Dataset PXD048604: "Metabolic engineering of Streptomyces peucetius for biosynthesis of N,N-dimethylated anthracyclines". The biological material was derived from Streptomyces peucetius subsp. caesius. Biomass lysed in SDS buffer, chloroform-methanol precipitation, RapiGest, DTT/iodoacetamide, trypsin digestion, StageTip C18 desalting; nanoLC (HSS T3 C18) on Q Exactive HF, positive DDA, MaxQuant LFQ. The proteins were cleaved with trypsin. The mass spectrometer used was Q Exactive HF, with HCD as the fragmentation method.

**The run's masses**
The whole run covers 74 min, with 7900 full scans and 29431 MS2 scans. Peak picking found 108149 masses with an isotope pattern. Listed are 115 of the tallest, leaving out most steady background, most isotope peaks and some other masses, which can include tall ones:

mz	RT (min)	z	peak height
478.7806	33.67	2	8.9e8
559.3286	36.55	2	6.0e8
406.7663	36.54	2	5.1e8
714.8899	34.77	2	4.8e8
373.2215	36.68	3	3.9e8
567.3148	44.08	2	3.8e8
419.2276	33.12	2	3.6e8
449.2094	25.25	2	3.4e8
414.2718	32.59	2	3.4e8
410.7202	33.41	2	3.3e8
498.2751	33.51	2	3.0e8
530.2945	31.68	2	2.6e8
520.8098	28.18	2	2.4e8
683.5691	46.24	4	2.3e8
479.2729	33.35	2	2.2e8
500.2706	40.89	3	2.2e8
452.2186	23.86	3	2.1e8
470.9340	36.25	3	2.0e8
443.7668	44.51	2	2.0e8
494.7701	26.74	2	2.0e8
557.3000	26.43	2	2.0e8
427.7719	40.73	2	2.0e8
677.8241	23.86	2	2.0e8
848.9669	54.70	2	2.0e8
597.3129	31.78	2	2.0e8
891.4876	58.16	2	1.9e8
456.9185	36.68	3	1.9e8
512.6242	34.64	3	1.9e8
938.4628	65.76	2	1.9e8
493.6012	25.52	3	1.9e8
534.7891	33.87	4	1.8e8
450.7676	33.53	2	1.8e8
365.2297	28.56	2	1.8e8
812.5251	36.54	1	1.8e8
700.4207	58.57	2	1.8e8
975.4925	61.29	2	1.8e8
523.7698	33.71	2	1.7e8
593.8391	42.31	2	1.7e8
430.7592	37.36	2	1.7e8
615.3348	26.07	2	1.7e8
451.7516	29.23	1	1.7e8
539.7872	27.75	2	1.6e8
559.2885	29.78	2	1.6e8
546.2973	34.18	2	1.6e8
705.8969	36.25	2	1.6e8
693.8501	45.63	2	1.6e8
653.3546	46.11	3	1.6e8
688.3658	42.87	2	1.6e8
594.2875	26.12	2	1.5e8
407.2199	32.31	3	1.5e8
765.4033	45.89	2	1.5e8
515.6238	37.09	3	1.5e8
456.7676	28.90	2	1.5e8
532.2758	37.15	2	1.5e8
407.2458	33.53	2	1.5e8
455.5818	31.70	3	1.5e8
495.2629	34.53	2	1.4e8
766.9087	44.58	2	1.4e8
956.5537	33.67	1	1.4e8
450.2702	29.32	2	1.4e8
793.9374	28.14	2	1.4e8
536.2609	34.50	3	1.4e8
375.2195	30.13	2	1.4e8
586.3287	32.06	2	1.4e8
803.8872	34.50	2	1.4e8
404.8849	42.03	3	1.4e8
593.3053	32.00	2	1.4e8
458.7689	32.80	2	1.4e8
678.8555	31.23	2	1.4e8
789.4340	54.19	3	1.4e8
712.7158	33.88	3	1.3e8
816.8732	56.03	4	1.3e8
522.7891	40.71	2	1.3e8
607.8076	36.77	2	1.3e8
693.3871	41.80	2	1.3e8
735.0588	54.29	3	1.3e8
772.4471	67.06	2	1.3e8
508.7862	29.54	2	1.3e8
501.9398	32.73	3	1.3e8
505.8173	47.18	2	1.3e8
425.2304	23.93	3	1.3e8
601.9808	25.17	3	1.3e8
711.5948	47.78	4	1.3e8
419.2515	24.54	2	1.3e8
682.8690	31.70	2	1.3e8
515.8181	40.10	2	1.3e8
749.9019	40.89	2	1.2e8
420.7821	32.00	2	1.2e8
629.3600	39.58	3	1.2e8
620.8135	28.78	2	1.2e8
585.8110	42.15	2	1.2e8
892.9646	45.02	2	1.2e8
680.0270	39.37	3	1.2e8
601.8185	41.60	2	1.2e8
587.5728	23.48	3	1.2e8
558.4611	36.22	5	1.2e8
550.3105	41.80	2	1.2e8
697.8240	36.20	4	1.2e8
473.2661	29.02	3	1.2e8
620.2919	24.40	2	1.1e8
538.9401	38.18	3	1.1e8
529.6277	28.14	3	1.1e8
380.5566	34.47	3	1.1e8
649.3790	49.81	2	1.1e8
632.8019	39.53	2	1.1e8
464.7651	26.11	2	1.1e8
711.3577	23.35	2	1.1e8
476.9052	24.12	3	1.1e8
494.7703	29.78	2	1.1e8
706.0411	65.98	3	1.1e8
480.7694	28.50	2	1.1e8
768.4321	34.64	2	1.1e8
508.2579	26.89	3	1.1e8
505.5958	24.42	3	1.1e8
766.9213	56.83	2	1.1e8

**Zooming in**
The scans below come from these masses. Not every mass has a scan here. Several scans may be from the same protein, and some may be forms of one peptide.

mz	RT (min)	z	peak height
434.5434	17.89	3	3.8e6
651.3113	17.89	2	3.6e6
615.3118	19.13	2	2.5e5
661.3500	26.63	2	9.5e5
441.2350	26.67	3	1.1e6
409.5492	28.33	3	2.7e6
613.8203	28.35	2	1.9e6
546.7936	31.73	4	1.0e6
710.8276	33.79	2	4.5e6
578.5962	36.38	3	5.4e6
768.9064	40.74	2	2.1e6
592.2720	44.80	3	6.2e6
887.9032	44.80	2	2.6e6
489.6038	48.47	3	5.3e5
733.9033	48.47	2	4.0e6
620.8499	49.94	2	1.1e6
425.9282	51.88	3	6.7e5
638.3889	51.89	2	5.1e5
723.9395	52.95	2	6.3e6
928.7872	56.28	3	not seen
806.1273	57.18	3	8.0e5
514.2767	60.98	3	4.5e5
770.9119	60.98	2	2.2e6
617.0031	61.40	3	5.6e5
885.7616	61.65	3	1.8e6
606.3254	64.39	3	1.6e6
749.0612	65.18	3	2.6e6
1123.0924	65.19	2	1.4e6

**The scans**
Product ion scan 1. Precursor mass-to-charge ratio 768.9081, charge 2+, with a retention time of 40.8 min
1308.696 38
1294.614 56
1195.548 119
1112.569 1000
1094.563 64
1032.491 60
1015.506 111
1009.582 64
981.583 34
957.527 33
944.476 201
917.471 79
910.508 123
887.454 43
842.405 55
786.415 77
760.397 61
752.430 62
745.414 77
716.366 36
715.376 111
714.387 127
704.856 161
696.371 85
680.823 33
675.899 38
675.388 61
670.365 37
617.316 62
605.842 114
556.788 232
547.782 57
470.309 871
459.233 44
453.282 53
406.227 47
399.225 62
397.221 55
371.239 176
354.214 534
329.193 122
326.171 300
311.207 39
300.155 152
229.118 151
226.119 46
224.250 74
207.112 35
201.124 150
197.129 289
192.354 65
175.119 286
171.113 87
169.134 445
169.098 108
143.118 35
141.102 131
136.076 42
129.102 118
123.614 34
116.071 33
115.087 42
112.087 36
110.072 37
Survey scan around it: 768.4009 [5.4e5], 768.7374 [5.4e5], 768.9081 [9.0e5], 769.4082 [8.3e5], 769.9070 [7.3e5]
Best hit: DLPVPAGTASAVEGPR, probability 0.99
Annotated peaks: 112.087 imm R-NH3; 175.119 y1; 201.124 a2; 226.119 internal-PAG; 229.118 b2; 300.155 internal-AVE; 326.171 b3; 329.193 y3; 547.782 y12-H2O++; 556.788 y12++; 715.376 y7; 760.397 parent-NH3++; 786.415 y8; 887.454 y9; 944.476 y10; 1015.506 y11; 1094.563 y12-H2O; 1112.569 y12; 1308.696 y14
Likely also present: RAGISAGTPVVVYDGDKGWGAAR (3+), giving 617.316 y6; 714.387 b8; 745.414 y7; 910.508 b10; 1009.582 b11; 1032.491 y10; 1195.548 y11; 1294.614 y12

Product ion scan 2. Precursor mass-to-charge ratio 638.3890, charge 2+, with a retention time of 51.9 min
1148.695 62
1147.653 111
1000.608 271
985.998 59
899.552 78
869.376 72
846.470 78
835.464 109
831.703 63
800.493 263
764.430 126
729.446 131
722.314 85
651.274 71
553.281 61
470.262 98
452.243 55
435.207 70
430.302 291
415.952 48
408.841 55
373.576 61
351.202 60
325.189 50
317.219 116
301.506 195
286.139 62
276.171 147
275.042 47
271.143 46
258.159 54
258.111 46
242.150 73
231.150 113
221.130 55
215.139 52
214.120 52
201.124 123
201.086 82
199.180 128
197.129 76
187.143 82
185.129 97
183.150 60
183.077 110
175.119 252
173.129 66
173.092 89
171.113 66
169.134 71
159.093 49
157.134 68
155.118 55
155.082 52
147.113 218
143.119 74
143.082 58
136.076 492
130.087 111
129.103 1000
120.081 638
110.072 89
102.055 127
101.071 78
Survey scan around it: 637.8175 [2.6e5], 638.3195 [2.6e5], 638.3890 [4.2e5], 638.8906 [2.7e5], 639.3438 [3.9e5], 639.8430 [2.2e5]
Best hit: KFTVAALDLGIK, probability 0.99
Annotated peaks: 120.081 imm F; 129.103 y1-H2O; 130.087 y1-NH3; 147.113 y1; 242.150 internal-VAA; 258.159 b2-H2O; 276.171 b2; 286.139 internal-DLG; 317.219 y3; 430.302 y4; 729.446 y7; 800.493 y8; 846.470 b8; 899.552 y9; 1000.608 y10; 1147.653 y11

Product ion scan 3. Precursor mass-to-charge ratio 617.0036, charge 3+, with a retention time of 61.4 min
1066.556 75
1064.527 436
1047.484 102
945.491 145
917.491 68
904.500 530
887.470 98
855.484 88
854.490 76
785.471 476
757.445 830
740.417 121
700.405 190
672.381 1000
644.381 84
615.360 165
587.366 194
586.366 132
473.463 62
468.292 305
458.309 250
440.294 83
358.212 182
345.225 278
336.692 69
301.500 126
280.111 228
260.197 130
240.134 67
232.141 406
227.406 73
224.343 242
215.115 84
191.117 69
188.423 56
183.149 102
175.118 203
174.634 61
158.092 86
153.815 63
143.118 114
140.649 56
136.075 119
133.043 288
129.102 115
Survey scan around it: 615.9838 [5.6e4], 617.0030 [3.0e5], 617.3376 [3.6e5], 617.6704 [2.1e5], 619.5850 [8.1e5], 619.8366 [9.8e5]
Best hit: RTPLFGIC(cam)FGNQLLGR, probability 0.99
Annotated peaks: 133.043 imm C(cam); 158.092 y1-NH3; 175.118 y1; 215.115 y2-NH3; 232.141 y2; 336.692 b6++; 345.225 y3; 358.212 internal-PLF; 440.294 y4-H2O; 458.309 y4; 468.292 b4; 586.366 y5; 587.366 a5; 615.360 b5; 672.381 b6; 700.405 y6; 740.417 y7-NH3; 757.445 y7; 785.471 b7; 887.470 y8-NH3; 904.500 y8; 945.491 b8; 1047.484 y9-NH3; 1064.527 y9

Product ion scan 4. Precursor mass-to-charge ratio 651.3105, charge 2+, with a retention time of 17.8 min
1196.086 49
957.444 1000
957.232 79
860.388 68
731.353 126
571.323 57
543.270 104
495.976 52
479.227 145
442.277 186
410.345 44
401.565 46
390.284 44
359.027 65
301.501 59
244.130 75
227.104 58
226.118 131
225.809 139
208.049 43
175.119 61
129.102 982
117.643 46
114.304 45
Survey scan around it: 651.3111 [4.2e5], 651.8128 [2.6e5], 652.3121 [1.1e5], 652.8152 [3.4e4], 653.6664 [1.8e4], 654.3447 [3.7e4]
Best hit: TDKPEC(cam)EPVAR, probability 0.99
Annotated peaks: 175.119 y1; 227.104 internal-PE; 244.130 internal-DK; 442.277 y4; 479.227 y8++; 543.270 y9++; 571.323 y5; 731.353 y6; 860.388 y7; 957.444 y8

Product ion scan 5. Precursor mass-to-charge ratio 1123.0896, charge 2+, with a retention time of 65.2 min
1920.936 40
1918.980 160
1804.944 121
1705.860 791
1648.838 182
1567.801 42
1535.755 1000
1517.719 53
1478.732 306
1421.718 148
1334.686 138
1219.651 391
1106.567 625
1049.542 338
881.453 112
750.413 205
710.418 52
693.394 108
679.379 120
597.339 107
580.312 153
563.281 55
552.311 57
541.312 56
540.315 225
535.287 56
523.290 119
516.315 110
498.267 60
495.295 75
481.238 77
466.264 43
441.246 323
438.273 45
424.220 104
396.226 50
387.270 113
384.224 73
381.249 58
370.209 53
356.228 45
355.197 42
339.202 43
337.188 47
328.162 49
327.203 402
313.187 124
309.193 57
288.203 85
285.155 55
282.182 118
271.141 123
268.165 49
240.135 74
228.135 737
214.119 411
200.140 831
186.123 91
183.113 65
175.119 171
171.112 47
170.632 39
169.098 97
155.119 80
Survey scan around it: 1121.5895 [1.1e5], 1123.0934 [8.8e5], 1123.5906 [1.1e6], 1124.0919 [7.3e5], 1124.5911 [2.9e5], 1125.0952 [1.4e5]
Best hit: NIVNVGIGGSDLGPAMAYEVLR, probability 0.99
Annotated peaks: 169.098 internal-PA; 171.112 internal-GI; 175.119 y1; 186.123 internal-VN-CO; 200.140 a2; 214.119 internal-VN; 228.135 b2; 268.165 internal-LGP; 271.141 internal-NVG; 285.155 internal-GIGG; 288.203 y2; 309.193 b3-H2O; 313.187 internal-VNV; 327.203 b3; 339.202 internal-LGPA; 370.209 internal-VNVG; 384.224 internal-NVGI; 387.270 y3; 424.220 b4-NH3; 441.246 b4; 516.315 y4; 523.290 b5-NH3; 540.315 b5; 580.312 b6-NH3; 597.339 b6; 679.379 y5; 693.394 b7-NH3; 710.418 b7; 750.413 y6; 881.453 y7; 1049.542 y9; 1106.567 y10; 1219.651 y11; 1334.686 y12; 1421.718 y13; 1478.732 y14; 1535.755 y15; 1648.838 y16; 1705.860 y17; 1804.944 y18; 1918.980 y19

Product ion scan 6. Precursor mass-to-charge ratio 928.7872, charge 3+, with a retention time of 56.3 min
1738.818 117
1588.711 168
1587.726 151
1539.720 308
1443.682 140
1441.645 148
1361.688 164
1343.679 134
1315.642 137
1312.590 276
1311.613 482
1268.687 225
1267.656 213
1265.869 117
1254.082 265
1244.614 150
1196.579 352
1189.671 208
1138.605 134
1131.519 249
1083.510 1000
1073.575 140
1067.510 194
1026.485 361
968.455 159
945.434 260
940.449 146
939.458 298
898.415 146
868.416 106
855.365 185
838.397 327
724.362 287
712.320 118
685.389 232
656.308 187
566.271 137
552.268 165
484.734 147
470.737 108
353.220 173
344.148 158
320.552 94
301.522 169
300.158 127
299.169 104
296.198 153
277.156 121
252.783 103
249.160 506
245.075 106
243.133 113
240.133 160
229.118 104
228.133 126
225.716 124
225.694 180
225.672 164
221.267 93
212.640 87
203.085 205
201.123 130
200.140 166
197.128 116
Best hit: IYPDRDGQWIVEDLGSTNGTYLDR selected as M+1, probability 0.99
Annotated peaks: 201.123 internal-VE-CO; 229.118 internal-VE; 245.075 internal-ED; 249.160 a2; 277.156 b2; 566.271 b9++; 656.308 y12++; 712.320 y13-NH3++; 724.362 y6; 838.397 y7; 939.458 y8; 945.434 b8; 1026.485 y9; 1083.510 y10; 1131.519 b9; 1196.579 y11; 1244.614 b10; 1254.082 y22++; 1311.613 y12; 1343.679 b11; 1539.720 y14; 1587.726 b13

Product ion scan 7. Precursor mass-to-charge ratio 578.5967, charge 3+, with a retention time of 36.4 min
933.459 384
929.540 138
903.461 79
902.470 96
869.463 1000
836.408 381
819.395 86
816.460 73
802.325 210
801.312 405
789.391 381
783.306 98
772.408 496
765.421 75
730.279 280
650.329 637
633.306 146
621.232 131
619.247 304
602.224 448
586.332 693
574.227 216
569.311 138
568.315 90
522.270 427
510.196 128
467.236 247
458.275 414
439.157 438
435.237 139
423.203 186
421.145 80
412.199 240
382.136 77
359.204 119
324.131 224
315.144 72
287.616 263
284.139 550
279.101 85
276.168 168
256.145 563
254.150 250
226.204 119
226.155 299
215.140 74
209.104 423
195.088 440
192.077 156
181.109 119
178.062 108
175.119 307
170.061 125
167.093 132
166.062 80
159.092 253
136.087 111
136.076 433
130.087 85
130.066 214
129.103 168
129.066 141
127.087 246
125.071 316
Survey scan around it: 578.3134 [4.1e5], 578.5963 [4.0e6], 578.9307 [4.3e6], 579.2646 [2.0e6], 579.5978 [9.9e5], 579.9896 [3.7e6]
Best hit: GHEDYQAPWQVM(ox)TR, probability 0.99
Annotated peaks: 136.076 imm Y; 159.092 imm W; 167.093 a2; 175.119 y1; 195.088 b2; 276.168 y2; 324.131 b3; 359.204 y3-CH4SO; 382.136 internal-HED; 412.199 internal-PWQ; 421.145 b4-H2O; 423.203 y3; 435.237 y7-CH4SO++; 439.157 b4; 458.275 y4-CH4SO; 467.236 y7++; 522.270 y4; 574.227 a5; 586.332 y5-CH4SO; 602.224 b5; 633.306 y5-NH3; 650.329 y5; 730.279 b6; 772.408 y6-CH4SO; 783.306 b7-H2O; 801.312 b7; 836.408 y6; 869.463 y7-CH4SO; 933.459 y7

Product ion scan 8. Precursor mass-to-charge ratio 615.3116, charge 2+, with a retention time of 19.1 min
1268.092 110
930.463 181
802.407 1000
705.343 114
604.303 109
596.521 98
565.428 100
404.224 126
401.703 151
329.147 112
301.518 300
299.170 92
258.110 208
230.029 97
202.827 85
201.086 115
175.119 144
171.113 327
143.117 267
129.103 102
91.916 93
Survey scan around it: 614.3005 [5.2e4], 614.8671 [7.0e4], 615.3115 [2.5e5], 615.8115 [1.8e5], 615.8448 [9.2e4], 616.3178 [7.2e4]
Best hit: VAEGAPTAEGTAR, probability 0.99
Annotated peaks: 143.117 a2; 171.113 b2; 175.119 y1; 201.086 internal-AE; 258.110 internal-AEG; 329.147 internal-AEGA; 401.703 y8++; 404.224 y4; 604.303 y6; 705.343 y7; 802.407 y8; 930.463 y10

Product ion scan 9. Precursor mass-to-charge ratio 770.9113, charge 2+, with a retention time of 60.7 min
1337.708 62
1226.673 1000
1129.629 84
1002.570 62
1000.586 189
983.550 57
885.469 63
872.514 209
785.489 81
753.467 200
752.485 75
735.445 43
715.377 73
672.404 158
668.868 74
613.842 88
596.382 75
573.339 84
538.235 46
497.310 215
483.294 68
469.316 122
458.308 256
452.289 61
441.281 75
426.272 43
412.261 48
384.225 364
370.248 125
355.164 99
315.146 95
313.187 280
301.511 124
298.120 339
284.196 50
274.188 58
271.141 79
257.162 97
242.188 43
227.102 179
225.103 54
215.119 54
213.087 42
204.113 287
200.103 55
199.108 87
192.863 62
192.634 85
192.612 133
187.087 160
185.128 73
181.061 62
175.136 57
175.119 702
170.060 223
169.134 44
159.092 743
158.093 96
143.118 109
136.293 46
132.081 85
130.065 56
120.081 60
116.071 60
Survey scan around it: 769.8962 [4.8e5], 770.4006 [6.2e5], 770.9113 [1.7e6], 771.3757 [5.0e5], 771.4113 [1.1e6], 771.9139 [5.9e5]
Best hit: WQPEQSLVDVLAR, probability 0.99
Annotated peaks: 158.093 y1-NH3; 159.092 imm W; 175.119 y1; 185.128 internal-LA; 199.108 internal-PE-CO; 227.102 internal-PE; 284.196 internal-VLA; 298.120 b2-NH3; 315.146 b2; 355.164 internal-QPE; 441.281 y4-NH3; 458.308 y4; 573.339 y5; 613.842 y11++; 668.868 y12-H2O++; 672.404 y6; 785.489 y7; 872.514 y8; 983.550 y9-NH3; 1000.586 y9; 1129.629 y10; 1226.673 y11; 1337.708 y12-NH3

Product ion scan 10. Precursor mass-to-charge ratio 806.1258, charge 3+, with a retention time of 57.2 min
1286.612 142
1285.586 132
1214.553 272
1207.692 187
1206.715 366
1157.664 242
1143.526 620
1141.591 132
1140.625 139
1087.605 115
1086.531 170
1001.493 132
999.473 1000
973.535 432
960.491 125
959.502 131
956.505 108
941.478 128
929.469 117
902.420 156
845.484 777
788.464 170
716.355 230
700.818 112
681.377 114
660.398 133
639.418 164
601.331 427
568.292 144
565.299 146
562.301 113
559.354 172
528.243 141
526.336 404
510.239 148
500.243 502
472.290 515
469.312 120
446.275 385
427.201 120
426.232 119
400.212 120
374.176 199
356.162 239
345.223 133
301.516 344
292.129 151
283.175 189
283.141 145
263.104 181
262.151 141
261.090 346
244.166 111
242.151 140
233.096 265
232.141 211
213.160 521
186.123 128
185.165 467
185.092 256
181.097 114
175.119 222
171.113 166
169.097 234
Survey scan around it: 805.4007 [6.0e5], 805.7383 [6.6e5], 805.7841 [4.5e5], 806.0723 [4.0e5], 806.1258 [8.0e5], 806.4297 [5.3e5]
Best hit: LVVSEGTLTGTTVALQGQTITLGR selected as M+1, probability 0.90
Annotated peaks: 175.119 y1; 185.165 a2; 213.160 b2; 232.141 y2; 345.223 y3; 446.275 y4; 559.354 y5; 660.398 y6; 788.464 y7; 845.484 y8; 956.505 y9-NH3; 973.535 y9; 1140.625 y11-NH3; 1141.591 b12-H2O; 1157.664 y11

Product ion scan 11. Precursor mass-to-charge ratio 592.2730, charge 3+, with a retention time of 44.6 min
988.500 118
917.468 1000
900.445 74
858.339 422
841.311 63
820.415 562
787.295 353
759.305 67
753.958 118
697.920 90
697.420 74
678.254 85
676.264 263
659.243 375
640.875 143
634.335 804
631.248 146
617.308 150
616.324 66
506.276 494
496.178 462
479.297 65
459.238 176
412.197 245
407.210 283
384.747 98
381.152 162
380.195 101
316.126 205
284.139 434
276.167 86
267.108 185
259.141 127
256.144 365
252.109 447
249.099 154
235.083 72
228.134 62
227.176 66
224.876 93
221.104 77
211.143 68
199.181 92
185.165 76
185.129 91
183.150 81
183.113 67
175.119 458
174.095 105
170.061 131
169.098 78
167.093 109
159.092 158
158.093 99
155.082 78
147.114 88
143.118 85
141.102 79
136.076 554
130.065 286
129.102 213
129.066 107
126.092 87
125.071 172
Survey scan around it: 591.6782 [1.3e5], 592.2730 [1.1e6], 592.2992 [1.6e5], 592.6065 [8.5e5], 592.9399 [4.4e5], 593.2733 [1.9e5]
Best hit: (cam)-GHEDYQAPWQVMTR, probability 0.60; alternatively GH(cam)EDYQAPWQVMTR, probability 0.10
Annotated peaks (best match): 136.076 imm Y; 141.102 internal-AP-CO; 158.093 y1-NH3; 159.092 imm W; 169.098 internal-AP; 175.119 y1; 228.134 internal-QV; 249.099 internal-HE-H2O; 252.109 b2; 256.144 internal-PW-CO; 259.141 y2-NH3; 267.108 internal-HE; 276.167 y2; 284.139 internal-PW; 381.152 b3; 407.210 y3; 412.197 internal-PWQ; 459.238 y7++; 496.178 b4; 506.276 y4; 616.324 y5-H2O; 617.308 y5-NH3; 631.248 a5; 634.335 y5; 659.243 b5; 759.305 a6; 787.295 b6; 820.415 y6; 841.311 b7-NH3; 858.339 b7; 900.445 y7-NH3; 917.468 y7; 988.500 y8

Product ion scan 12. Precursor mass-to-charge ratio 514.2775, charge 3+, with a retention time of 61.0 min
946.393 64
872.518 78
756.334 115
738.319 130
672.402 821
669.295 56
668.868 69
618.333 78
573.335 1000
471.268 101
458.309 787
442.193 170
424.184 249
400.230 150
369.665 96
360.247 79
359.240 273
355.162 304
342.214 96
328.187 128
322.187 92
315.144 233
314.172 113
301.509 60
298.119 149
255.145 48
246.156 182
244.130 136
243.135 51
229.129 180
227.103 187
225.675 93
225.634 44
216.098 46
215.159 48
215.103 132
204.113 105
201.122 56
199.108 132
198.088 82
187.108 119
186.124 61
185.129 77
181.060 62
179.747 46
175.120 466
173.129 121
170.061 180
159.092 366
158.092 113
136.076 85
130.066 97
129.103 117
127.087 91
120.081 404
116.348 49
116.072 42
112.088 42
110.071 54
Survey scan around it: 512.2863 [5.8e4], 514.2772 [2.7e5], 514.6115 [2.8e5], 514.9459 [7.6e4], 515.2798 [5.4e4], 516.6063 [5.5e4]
The same neutral mass as scan 9, at another charge and at about the same time. Shared peaks include that scan's b2, y1, y4, y5, y6 and y8.
Best hit: WQPEQSLVDVLAR, probability 0.99
Annotated peaks: 112.088 imm R-NH3; 158.092 y1-NH3; 159.092 imm W; 173.129 internal-SL-CO; 175.120 y1; 185.129 internal-LA; 187.108 internal-VD-CO; 198.088 internal-QS-H2O; 199.108 internal-PE-CO; 201.122 internal-SL; 215.103 internal-VD; 216.098 internal-QS; 227.103 internal-PE; 229.129 y2-NH3; 246.156 y2; 298.119 b2-NH3; 314.172 internal-VDV; 315.144 b2; 328.187 y6-NH3++; 342.214 y3-NH3; 355.162 internal-QPE; 359.240 y3; 442.193 internal-PEQS; 458.309 y4; 573.335 y5; 668.868 y12-H2O++; 669.295 b5; 672.402 y6; 738.319 b6-H2O; 756.334 b6; 872.518 y8

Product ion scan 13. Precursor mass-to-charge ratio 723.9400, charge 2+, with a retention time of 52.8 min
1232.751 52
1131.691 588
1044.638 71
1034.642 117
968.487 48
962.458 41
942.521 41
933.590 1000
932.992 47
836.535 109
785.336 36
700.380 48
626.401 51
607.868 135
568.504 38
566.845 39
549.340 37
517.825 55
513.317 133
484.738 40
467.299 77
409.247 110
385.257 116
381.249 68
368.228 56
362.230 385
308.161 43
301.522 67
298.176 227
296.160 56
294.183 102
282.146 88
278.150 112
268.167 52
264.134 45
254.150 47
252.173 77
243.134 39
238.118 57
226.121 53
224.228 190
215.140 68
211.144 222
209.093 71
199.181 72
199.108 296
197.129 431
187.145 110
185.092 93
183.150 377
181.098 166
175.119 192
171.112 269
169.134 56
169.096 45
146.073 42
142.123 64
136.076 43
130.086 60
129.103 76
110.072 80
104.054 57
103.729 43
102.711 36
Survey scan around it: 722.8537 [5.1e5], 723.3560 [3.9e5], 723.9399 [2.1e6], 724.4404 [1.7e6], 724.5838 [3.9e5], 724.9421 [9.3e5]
Best hit: LTTPTPIPLGAPIR, probability 0.99
Annotated peaks: 169.096 internal-AP; 171.112 internal-LG; 175.119 y1; 181.098 internal-TP-H2O; 183.150 internal-PI-CO; 187.145 a2; 197.129 b2-H2O; 199.108 internal-TP; 211.144 internal-PI; 215.140 b2; 226.121 internal-GAP; 268.167 internal-PLG; 278.150 internal-PTP-H2O; 296.160 internal-PTP; 298.176 b3-H2O; 362.230 y7++; 368.228 y3-NH3; 381.249 internal-IPLG; 385.257 y3; 409.247 internal-PTPI; 467.299 y9++; 513.317 y5; 517.825 y10++; 549.340 internal-PIPLGA; 607.868 y12-H2O++; 626.401 y6; 836.535 y8; 933.590 y9; 1034.642 y10; 1131.691 y11; 1232.751 y12

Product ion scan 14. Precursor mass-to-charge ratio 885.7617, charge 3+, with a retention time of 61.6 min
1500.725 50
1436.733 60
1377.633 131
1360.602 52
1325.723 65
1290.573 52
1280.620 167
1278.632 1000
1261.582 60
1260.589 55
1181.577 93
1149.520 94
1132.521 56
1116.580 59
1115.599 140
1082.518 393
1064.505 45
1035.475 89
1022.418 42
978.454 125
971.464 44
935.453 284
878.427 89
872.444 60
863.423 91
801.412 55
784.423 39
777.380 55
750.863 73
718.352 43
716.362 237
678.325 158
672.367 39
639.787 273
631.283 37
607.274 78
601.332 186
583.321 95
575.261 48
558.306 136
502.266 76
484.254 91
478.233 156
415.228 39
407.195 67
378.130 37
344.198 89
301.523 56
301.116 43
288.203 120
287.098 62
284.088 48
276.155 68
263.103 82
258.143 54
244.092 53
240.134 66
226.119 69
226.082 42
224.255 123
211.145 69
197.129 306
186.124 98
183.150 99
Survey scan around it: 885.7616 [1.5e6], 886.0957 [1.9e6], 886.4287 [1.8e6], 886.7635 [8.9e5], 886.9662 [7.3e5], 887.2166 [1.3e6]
Best hit: not identified

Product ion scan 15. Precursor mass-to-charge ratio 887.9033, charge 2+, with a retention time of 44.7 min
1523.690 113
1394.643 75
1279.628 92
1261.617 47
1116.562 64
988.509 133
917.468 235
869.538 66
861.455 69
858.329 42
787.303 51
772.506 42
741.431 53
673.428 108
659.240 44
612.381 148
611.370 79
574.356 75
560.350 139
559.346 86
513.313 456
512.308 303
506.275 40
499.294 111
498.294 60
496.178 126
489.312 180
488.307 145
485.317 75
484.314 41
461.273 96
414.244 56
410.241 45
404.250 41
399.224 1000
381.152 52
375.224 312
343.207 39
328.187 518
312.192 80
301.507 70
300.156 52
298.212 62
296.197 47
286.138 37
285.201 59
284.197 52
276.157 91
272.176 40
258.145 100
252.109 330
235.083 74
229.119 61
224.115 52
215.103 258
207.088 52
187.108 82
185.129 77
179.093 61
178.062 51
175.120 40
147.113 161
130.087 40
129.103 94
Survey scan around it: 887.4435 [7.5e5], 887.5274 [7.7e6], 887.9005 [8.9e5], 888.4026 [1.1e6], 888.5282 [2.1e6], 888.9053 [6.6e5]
Best hit: GH(cam)EDYQAPWQVMTR, probability 0.45; alternatively (cam)-GHEDYQAPWQVMTR, probability 0.25
Annotated peaks (best match): 175.120 y1; 224.115 a2; 252.109 b2; 381.152 b3; 496.178 b4; 506.275 y4; 659.240 b5; 787.303 b6; 858.329 b7; 917.468 y7; 988.509 y8; 1116.562 y9; 1261.617 y10-H2O; 1279.628 y10; 1394.643 y11; 1523.690 y12

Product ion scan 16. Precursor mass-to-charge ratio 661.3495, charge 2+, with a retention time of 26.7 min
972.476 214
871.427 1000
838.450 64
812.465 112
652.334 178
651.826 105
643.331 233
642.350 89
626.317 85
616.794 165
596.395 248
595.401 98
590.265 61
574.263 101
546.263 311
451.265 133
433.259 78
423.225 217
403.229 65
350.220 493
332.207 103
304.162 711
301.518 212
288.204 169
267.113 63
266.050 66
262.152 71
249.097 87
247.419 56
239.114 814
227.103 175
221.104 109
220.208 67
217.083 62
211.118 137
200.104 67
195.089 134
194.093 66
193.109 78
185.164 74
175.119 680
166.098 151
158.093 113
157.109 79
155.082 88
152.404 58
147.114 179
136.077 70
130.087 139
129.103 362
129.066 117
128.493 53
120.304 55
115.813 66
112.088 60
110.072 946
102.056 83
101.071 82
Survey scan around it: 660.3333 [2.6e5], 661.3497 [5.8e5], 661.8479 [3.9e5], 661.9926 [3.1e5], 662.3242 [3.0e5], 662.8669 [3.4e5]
Best hit: LVHTPLAGGGDER, probability 0.85
Annotated peaks: 101.071 internal-AG-CO; 102.056 imm E; 110.072 imm H; 112.088 imm R-NH3; 129.066 internal-AG; 157.109 y1-H2O; 158.093 y1-NH3; 175.119 y1; 185.164 a2; 211.118 internal-HT-CO; 221.104 internal-HT-H2O; 239.114 internal-HT; 304.162 y2; 332.207 b3-H2O; 350.220 b3; 433.259 b4-H2O; 451.265 b4; 546.263 y11-H2O++; 871.427 y9; 972.476 y10

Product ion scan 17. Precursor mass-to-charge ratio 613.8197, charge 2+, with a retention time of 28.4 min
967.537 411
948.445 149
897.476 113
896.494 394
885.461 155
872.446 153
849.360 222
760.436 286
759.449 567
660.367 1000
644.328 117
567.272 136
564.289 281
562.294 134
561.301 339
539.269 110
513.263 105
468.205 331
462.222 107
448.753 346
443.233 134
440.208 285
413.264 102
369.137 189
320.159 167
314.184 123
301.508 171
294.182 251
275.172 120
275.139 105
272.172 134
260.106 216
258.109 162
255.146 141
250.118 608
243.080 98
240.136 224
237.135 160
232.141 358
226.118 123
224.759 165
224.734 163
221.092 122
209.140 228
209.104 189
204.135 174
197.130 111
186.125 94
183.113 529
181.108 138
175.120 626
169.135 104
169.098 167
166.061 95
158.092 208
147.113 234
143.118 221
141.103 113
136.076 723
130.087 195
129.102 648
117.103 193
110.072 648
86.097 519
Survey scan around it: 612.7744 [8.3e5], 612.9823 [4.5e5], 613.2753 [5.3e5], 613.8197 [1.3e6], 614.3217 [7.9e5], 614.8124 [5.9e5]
Best hit: VC(cam)AHVVSLEGR, probability 0.99
Annotated peaks: 86.097 imm L/I; 110.072 imm H; 158.092 y1-NH3; 175.120 y1; 181.108 internal-AH-CO; 209.104 internal-AH; 209.140 internal-HV-CO; 232.141 y2; 237.135 internal-HV; 260.106 b2; 369.137 internal-C(cam)AH; 440.208 a4; 448.753 y8++; 468.205 b4; 561.301 y5; 564.289 y10++; 567.272 b5; 660.367 y6; 759.449 y7; 896.494 y8; 967.537 y9

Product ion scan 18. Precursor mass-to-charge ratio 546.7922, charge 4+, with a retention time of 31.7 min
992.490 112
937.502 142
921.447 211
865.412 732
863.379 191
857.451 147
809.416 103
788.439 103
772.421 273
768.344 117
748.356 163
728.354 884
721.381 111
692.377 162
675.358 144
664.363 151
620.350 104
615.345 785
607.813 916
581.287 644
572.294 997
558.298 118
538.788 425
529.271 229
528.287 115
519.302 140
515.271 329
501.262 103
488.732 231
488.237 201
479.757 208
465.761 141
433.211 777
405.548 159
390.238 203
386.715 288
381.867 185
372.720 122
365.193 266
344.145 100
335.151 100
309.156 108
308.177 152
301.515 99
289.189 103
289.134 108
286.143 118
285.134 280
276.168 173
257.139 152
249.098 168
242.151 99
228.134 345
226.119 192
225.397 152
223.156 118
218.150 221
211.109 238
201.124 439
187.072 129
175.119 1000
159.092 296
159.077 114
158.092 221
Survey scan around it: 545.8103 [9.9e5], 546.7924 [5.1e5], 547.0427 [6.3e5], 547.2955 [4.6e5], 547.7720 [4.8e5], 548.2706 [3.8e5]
Best hit: HIRVEHWANALNQPQTAAK, probability 0.99
Annotated peaks: 159.092 imm W; 201.124 y2-NH3; 218.150 y2; 223.156 a2; 289.189 y3; 308.177 y6++; 381.867 b9+++; 386.715 b6++; 390.238 y4; 405.548 b10+++; 479.757 b7++; 501.262 y5-NH3; 515.271 b8++; 572.294 b9++; 607.813 b10++; 615.345 y6; 664.363 b11++; 721.381 b12++; 772.421 b6; 857.451 y8

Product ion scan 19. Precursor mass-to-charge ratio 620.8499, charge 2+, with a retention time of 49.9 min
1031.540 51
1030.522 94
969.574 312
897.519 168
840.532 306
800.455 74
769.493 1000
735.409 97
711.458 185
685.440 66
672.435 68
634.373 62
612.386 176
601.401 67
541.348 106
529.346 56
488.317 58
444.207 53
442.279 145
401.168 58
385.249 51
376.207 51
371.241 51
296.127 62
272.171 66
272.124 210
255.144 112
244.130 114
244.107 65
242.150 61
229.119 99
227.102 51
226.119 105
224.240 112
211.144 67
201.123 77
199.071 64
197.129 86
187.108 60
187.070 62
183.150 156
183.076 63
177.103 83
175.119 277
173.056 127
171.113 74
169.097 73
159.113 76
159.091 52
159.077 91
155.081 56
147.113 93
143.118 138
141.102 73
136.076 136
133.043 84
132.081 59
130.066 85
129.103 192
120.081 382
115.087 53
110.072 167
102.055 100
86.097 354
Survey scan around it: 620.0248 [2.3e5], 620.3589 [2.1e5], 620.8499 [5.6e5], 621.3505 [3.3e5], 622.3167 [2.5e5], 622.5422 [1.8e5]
Best hit: DGVEAPALTLVR, probability 0.99
Annotated peaks: 86.097 imm L/I; 102.055 imm E; 173.056 b2; 175.119 y1; 244.130 a3; 272.124 b3; 385.249 y7++; 401.168 b4; 488.317 y4; 601.401 y5; 672.435 y6; 769.493 y7; 840.532 y8; 969.574 y9

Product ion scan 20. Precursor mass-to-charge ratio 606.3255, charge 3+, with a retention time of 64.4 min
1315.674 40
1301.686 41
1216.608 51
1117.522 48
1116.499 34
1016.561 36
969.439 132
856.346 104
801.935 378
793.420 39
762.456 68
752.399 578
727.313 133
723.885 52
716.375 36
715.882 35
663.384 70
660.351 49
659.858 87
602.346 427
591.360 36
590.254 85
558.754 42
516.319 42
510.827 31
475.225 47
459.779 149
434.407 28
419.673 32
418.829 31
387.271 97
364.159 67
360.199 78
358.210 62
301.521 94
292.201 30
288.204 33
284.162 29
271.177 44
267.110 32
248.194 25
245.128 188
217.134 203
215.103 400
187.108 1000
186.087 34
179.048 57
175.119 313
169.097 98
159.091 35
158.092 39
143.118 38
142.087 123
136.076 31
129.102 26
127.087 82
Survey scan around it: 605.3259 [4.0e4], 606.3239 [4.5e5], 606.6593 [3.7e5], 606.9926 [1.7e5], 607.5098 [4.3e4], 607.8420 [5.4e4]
Best hit: DVVGQDGLDRVFEVLR, probability 0.99
Annotated peaks: 158.092 y1-NH3; 175.119 y1; 186.087 internal-GQ; 187.108 a2; 215.103 b2; 271.177 y2-NH3; 288.204 y2; 387.271 y3; 459.779 y7++; 516.319 y4; 602.346 y10++; 659.858 y11++; 663.384 y5; 723.885 y12++; 752.399 y13++; 762.456 y6; 793.420 y14-NH3++; 801.935 y14++; 1016.561 y8-NH3; 1301.686 y11-NH3

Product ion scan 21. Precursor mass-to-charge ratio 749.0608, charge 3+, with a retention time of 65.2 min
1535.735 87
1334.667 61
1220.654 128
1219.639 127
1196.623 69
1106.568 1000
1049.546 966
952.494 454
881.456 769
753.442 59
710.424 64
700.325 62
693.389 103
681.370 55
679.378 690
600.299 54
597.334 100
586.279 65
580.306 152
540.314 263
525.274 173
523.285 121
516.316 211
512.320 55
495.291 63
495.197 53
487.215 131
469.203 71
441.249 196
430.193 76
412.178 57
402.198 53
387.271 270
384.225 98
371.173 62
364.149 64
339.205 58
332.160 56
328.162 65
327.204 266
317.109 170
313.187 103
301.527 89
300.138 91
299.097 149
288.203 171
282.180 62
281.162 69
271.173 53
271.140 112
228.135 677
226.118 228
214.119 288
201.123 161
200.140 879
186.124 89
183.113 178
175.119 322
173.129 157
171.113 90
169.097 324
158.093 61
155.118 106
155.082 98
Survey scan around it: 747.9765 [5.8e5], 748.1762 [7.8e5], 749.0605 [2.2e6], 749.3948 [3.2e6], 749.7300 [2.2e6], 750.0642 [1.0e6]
The same neutral mass as scan 5, at another charge and at about the same time. Shared peaks include that scan's y4, y5, y7, y9, y10, y11, y12 and y15.
Best hit: NIVNVGIGGSDLGPAMAYEVLR, probability 0.99
Annotated peaks: 155.082 internal-GP; 158.093 y1-NH3; 169.097 internal-PA; 171.113 internal-GI; 175.119 y1; 186.124 internal-VN-CO; 200.140 a2; 214.119 internal-VN; 226.118 internal-GPA; 228.135 b2; 271.140 internal-NVG; 271.173 y2-NH3; 288.203 y2; 300.138 internal-PAM; 313.187 internal-VNV; 317.109 internal-GGSD; 327.204 b3; 339.205 internal-LGPA; 364.149 internal-AYE; 371.173 internal-PAMA; 384.225 internal-NVGI; 387.271 y3; 441.249 b4; 512.320 a5; 516.316 y4; 523.285 b5-NH3; 525.274 y9++; 540.314 b5; 580.306 b6-NH3; 597.334 b6; 679.378 y5; 693.389 b7-NH3; 710.424 b7; 881.456 y7; 952.494 y8; 1049.546 y9; 1106.568 y10; 1196.623 b13; 1219.639 y11; 1334.667 y12; 1535.735 y15

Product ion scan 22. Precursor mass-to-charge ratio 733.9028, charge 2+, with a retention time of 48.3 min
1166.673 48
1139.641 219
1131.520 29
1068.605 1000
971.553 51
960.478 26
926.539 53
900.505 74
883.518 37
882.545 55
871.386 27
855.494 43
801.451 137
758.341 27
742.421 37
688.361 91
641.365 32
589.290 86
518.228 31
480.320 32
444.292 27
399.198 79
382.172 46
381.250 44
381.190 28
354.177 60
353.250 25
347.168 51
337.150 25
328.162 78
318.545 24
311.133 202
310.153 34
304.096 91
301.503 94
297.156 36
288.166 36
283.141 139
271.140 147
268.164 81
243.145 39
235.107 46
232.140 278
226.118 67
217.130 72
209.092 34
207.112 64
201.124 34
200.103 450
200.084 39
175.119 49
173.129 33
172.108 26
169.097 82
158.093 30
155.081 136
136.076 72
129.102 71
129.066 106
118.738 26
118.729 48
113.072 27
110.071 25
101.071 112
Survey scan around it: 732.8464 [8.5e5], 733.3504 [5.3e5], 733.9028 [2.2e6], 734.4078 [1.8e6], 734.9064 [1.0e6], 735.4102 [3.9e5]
Best hit: GAAQAPAVLVLEDGR, probability 0.99
Annotated peaks: 101.071 a2; 129.066 b2; 158.093 y1-NH3; 169.097 internal-AP; 172.108 a3; 175.119 y1; 200.103 b3; 232.140 y2; 268.164 internal-PAV; 271.140 internal-AAQ; 297.156 internal-QAP; 310.153 b4-H2O; 311.133 b4-NH3; 328.162 b4; 347.168 y3; 381.190 b5-H2O; 381.250 internal-PAVL; 382.172 b5-NH3; 399.198 b5; 480.320 internal-PAVLV; 589.290 y5; 688.361 y6; 801.451 y7; 971.553 y9; 1068.605 y10; 1139.641 y11

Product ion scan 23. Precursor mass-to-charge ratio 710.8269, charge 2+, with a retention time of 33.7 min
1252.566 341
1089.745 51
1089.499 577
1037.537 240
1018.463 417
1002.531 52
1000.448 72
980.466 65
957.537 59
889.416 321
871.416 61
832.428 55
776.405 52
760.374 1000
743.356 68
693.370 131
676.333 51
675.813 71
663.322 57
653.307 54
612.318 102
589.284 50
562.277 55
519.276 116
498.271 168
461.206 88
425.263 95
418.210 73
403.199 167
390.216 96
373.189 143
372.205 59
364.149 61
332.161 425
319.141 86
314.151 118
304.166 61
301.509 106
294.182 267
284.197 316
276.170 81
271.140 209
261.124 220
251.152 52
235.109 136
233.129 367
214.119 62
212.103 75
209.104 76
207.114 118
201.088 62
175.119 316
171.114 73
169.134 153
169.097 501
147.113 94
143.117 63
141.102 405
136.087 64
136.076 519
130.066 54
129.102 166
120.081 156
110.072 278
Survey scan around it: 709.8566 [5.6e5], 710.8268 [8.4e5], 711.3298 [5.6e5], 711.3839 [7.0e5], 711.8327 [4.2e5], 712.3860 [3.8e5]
Best hit: APYAEEPTNWSR, probability 0.99
Annotated peaks: 136.076 imm Y; 141.102 a2; 169.097 b2; 175.119 y1; 201.088 internal-AE; 207.114 internal-YA-CO; 233.129 internal-PY-CO; 235.109 internal-YA; 261.124 internal-PY; 304.166 a3; 314.151 b3-H2O; 332.161 b3; 364.149 internal-YAE; 403.199 b4; 461.206 internal-PYAE; 562.277 y4; 663.322 y5; 743.356 y6-NH3; 760.374 y6; 871.416 y7-H2O; 889.416 y7; 1000.448 y8-H2O; 1018.463 y8; 1089.499 y9; 1252.566 y10

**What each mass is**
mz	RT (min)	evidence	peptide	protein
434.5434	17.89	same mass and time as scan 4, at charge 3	TDKPEC(cam)EPVAR	-
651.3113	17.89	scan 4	TDKPEC(cam)EPVAR	-
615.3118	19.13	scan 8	VAEGAPTAEGTAR	-
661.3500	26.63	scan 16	LVHTPLAGGGDER	-
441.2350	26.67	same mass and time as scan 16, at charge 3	LVHTPLAGGGDER	-
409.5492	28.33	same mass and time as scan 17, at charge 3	VC(cam)AHVVSLEGR	-
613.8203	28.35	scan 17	VC(cam)AHVVSLEGR	-
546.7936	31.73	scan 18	HIRVEHWANALNQPQTAAK	-
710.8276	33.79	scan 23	APYAEEPTNWSR	CarD family transcriptional regulator (A0ABY6I7Y0)
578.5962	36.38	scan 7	GHEDYQAPWQVM(ox)TR	-
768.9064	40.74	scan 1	DLPVPAGTASAVEGPR	-
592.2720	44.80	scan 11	(cam)-GHEDYQAPWQVMTR (uncertain)	-
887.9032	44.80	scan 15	GH(cam)EDYQAPWQVMTR (only a guess)	-
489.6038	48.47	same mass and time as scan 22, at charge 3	GAAQAPAVLVLEDGR	carA
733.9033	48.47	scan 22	GAAQAPAVLVLEDGR	carA
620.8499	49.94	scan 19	DGVEAPALTLVR	-
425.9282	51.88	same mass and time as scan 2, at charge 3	KFTVAALDLGIK	carA
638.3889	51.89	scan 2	KFTVAALDLGIK	carA
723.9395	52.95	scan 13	LTTPTPIPLGAPIR	FHA domain-containing protein (A0ABY6I8I2)
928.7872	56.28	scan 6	IYPDRDGQWIVEDLGSTNGTYLDR selected as M+1	FHA domain-containing protein (A0ABY6I8I2)
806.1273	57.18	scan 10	LVVSEGTLTGTTVALQGQTITLGR selected as M+1	FHA domain-containing protein (A0ABY6I8I2)
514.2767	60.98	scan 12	WQPEQSLVDVLAR	-
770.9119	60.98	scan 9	WQPEQSLVDVLAR	-
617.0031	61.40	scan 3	RTPLFGIC(cam)FGNQLLGR	carA
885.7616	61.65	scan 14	unknown	-
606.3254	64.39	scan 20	DVVGQDGLDRVFEVLR	CarD family transcriptional regulator (A0ABY6I7Y0)
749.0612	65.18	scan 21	NIVNVGIGGSDLGPAMAYEVLR	-
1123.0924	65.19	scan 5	NIVNVGIGGSDLGPAMAYEVLR	-

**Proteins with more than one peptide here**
- Scans 2, 3 and 22: 3 peptides of Carbamoyl phosphate synthase small chain (carA, A0ABY6I2T5). These scans cover residues 7-21, 186-197 and 255-270 of its 378 residues.
- Scans 6, 10 and 13: 3 peptides of FHA domain-containing protein (OGH68_18785, A0ABY6I8I2). These scans cover residues 78-101, 121-144 and 147-160 of its 170 residues.
- Scans 20 and 23: 2 peptides of CarD family transcriptional regulator (OGH68_16620, A0ABY6I7Y0). These scans cover residues 60-87 of its 160 residues.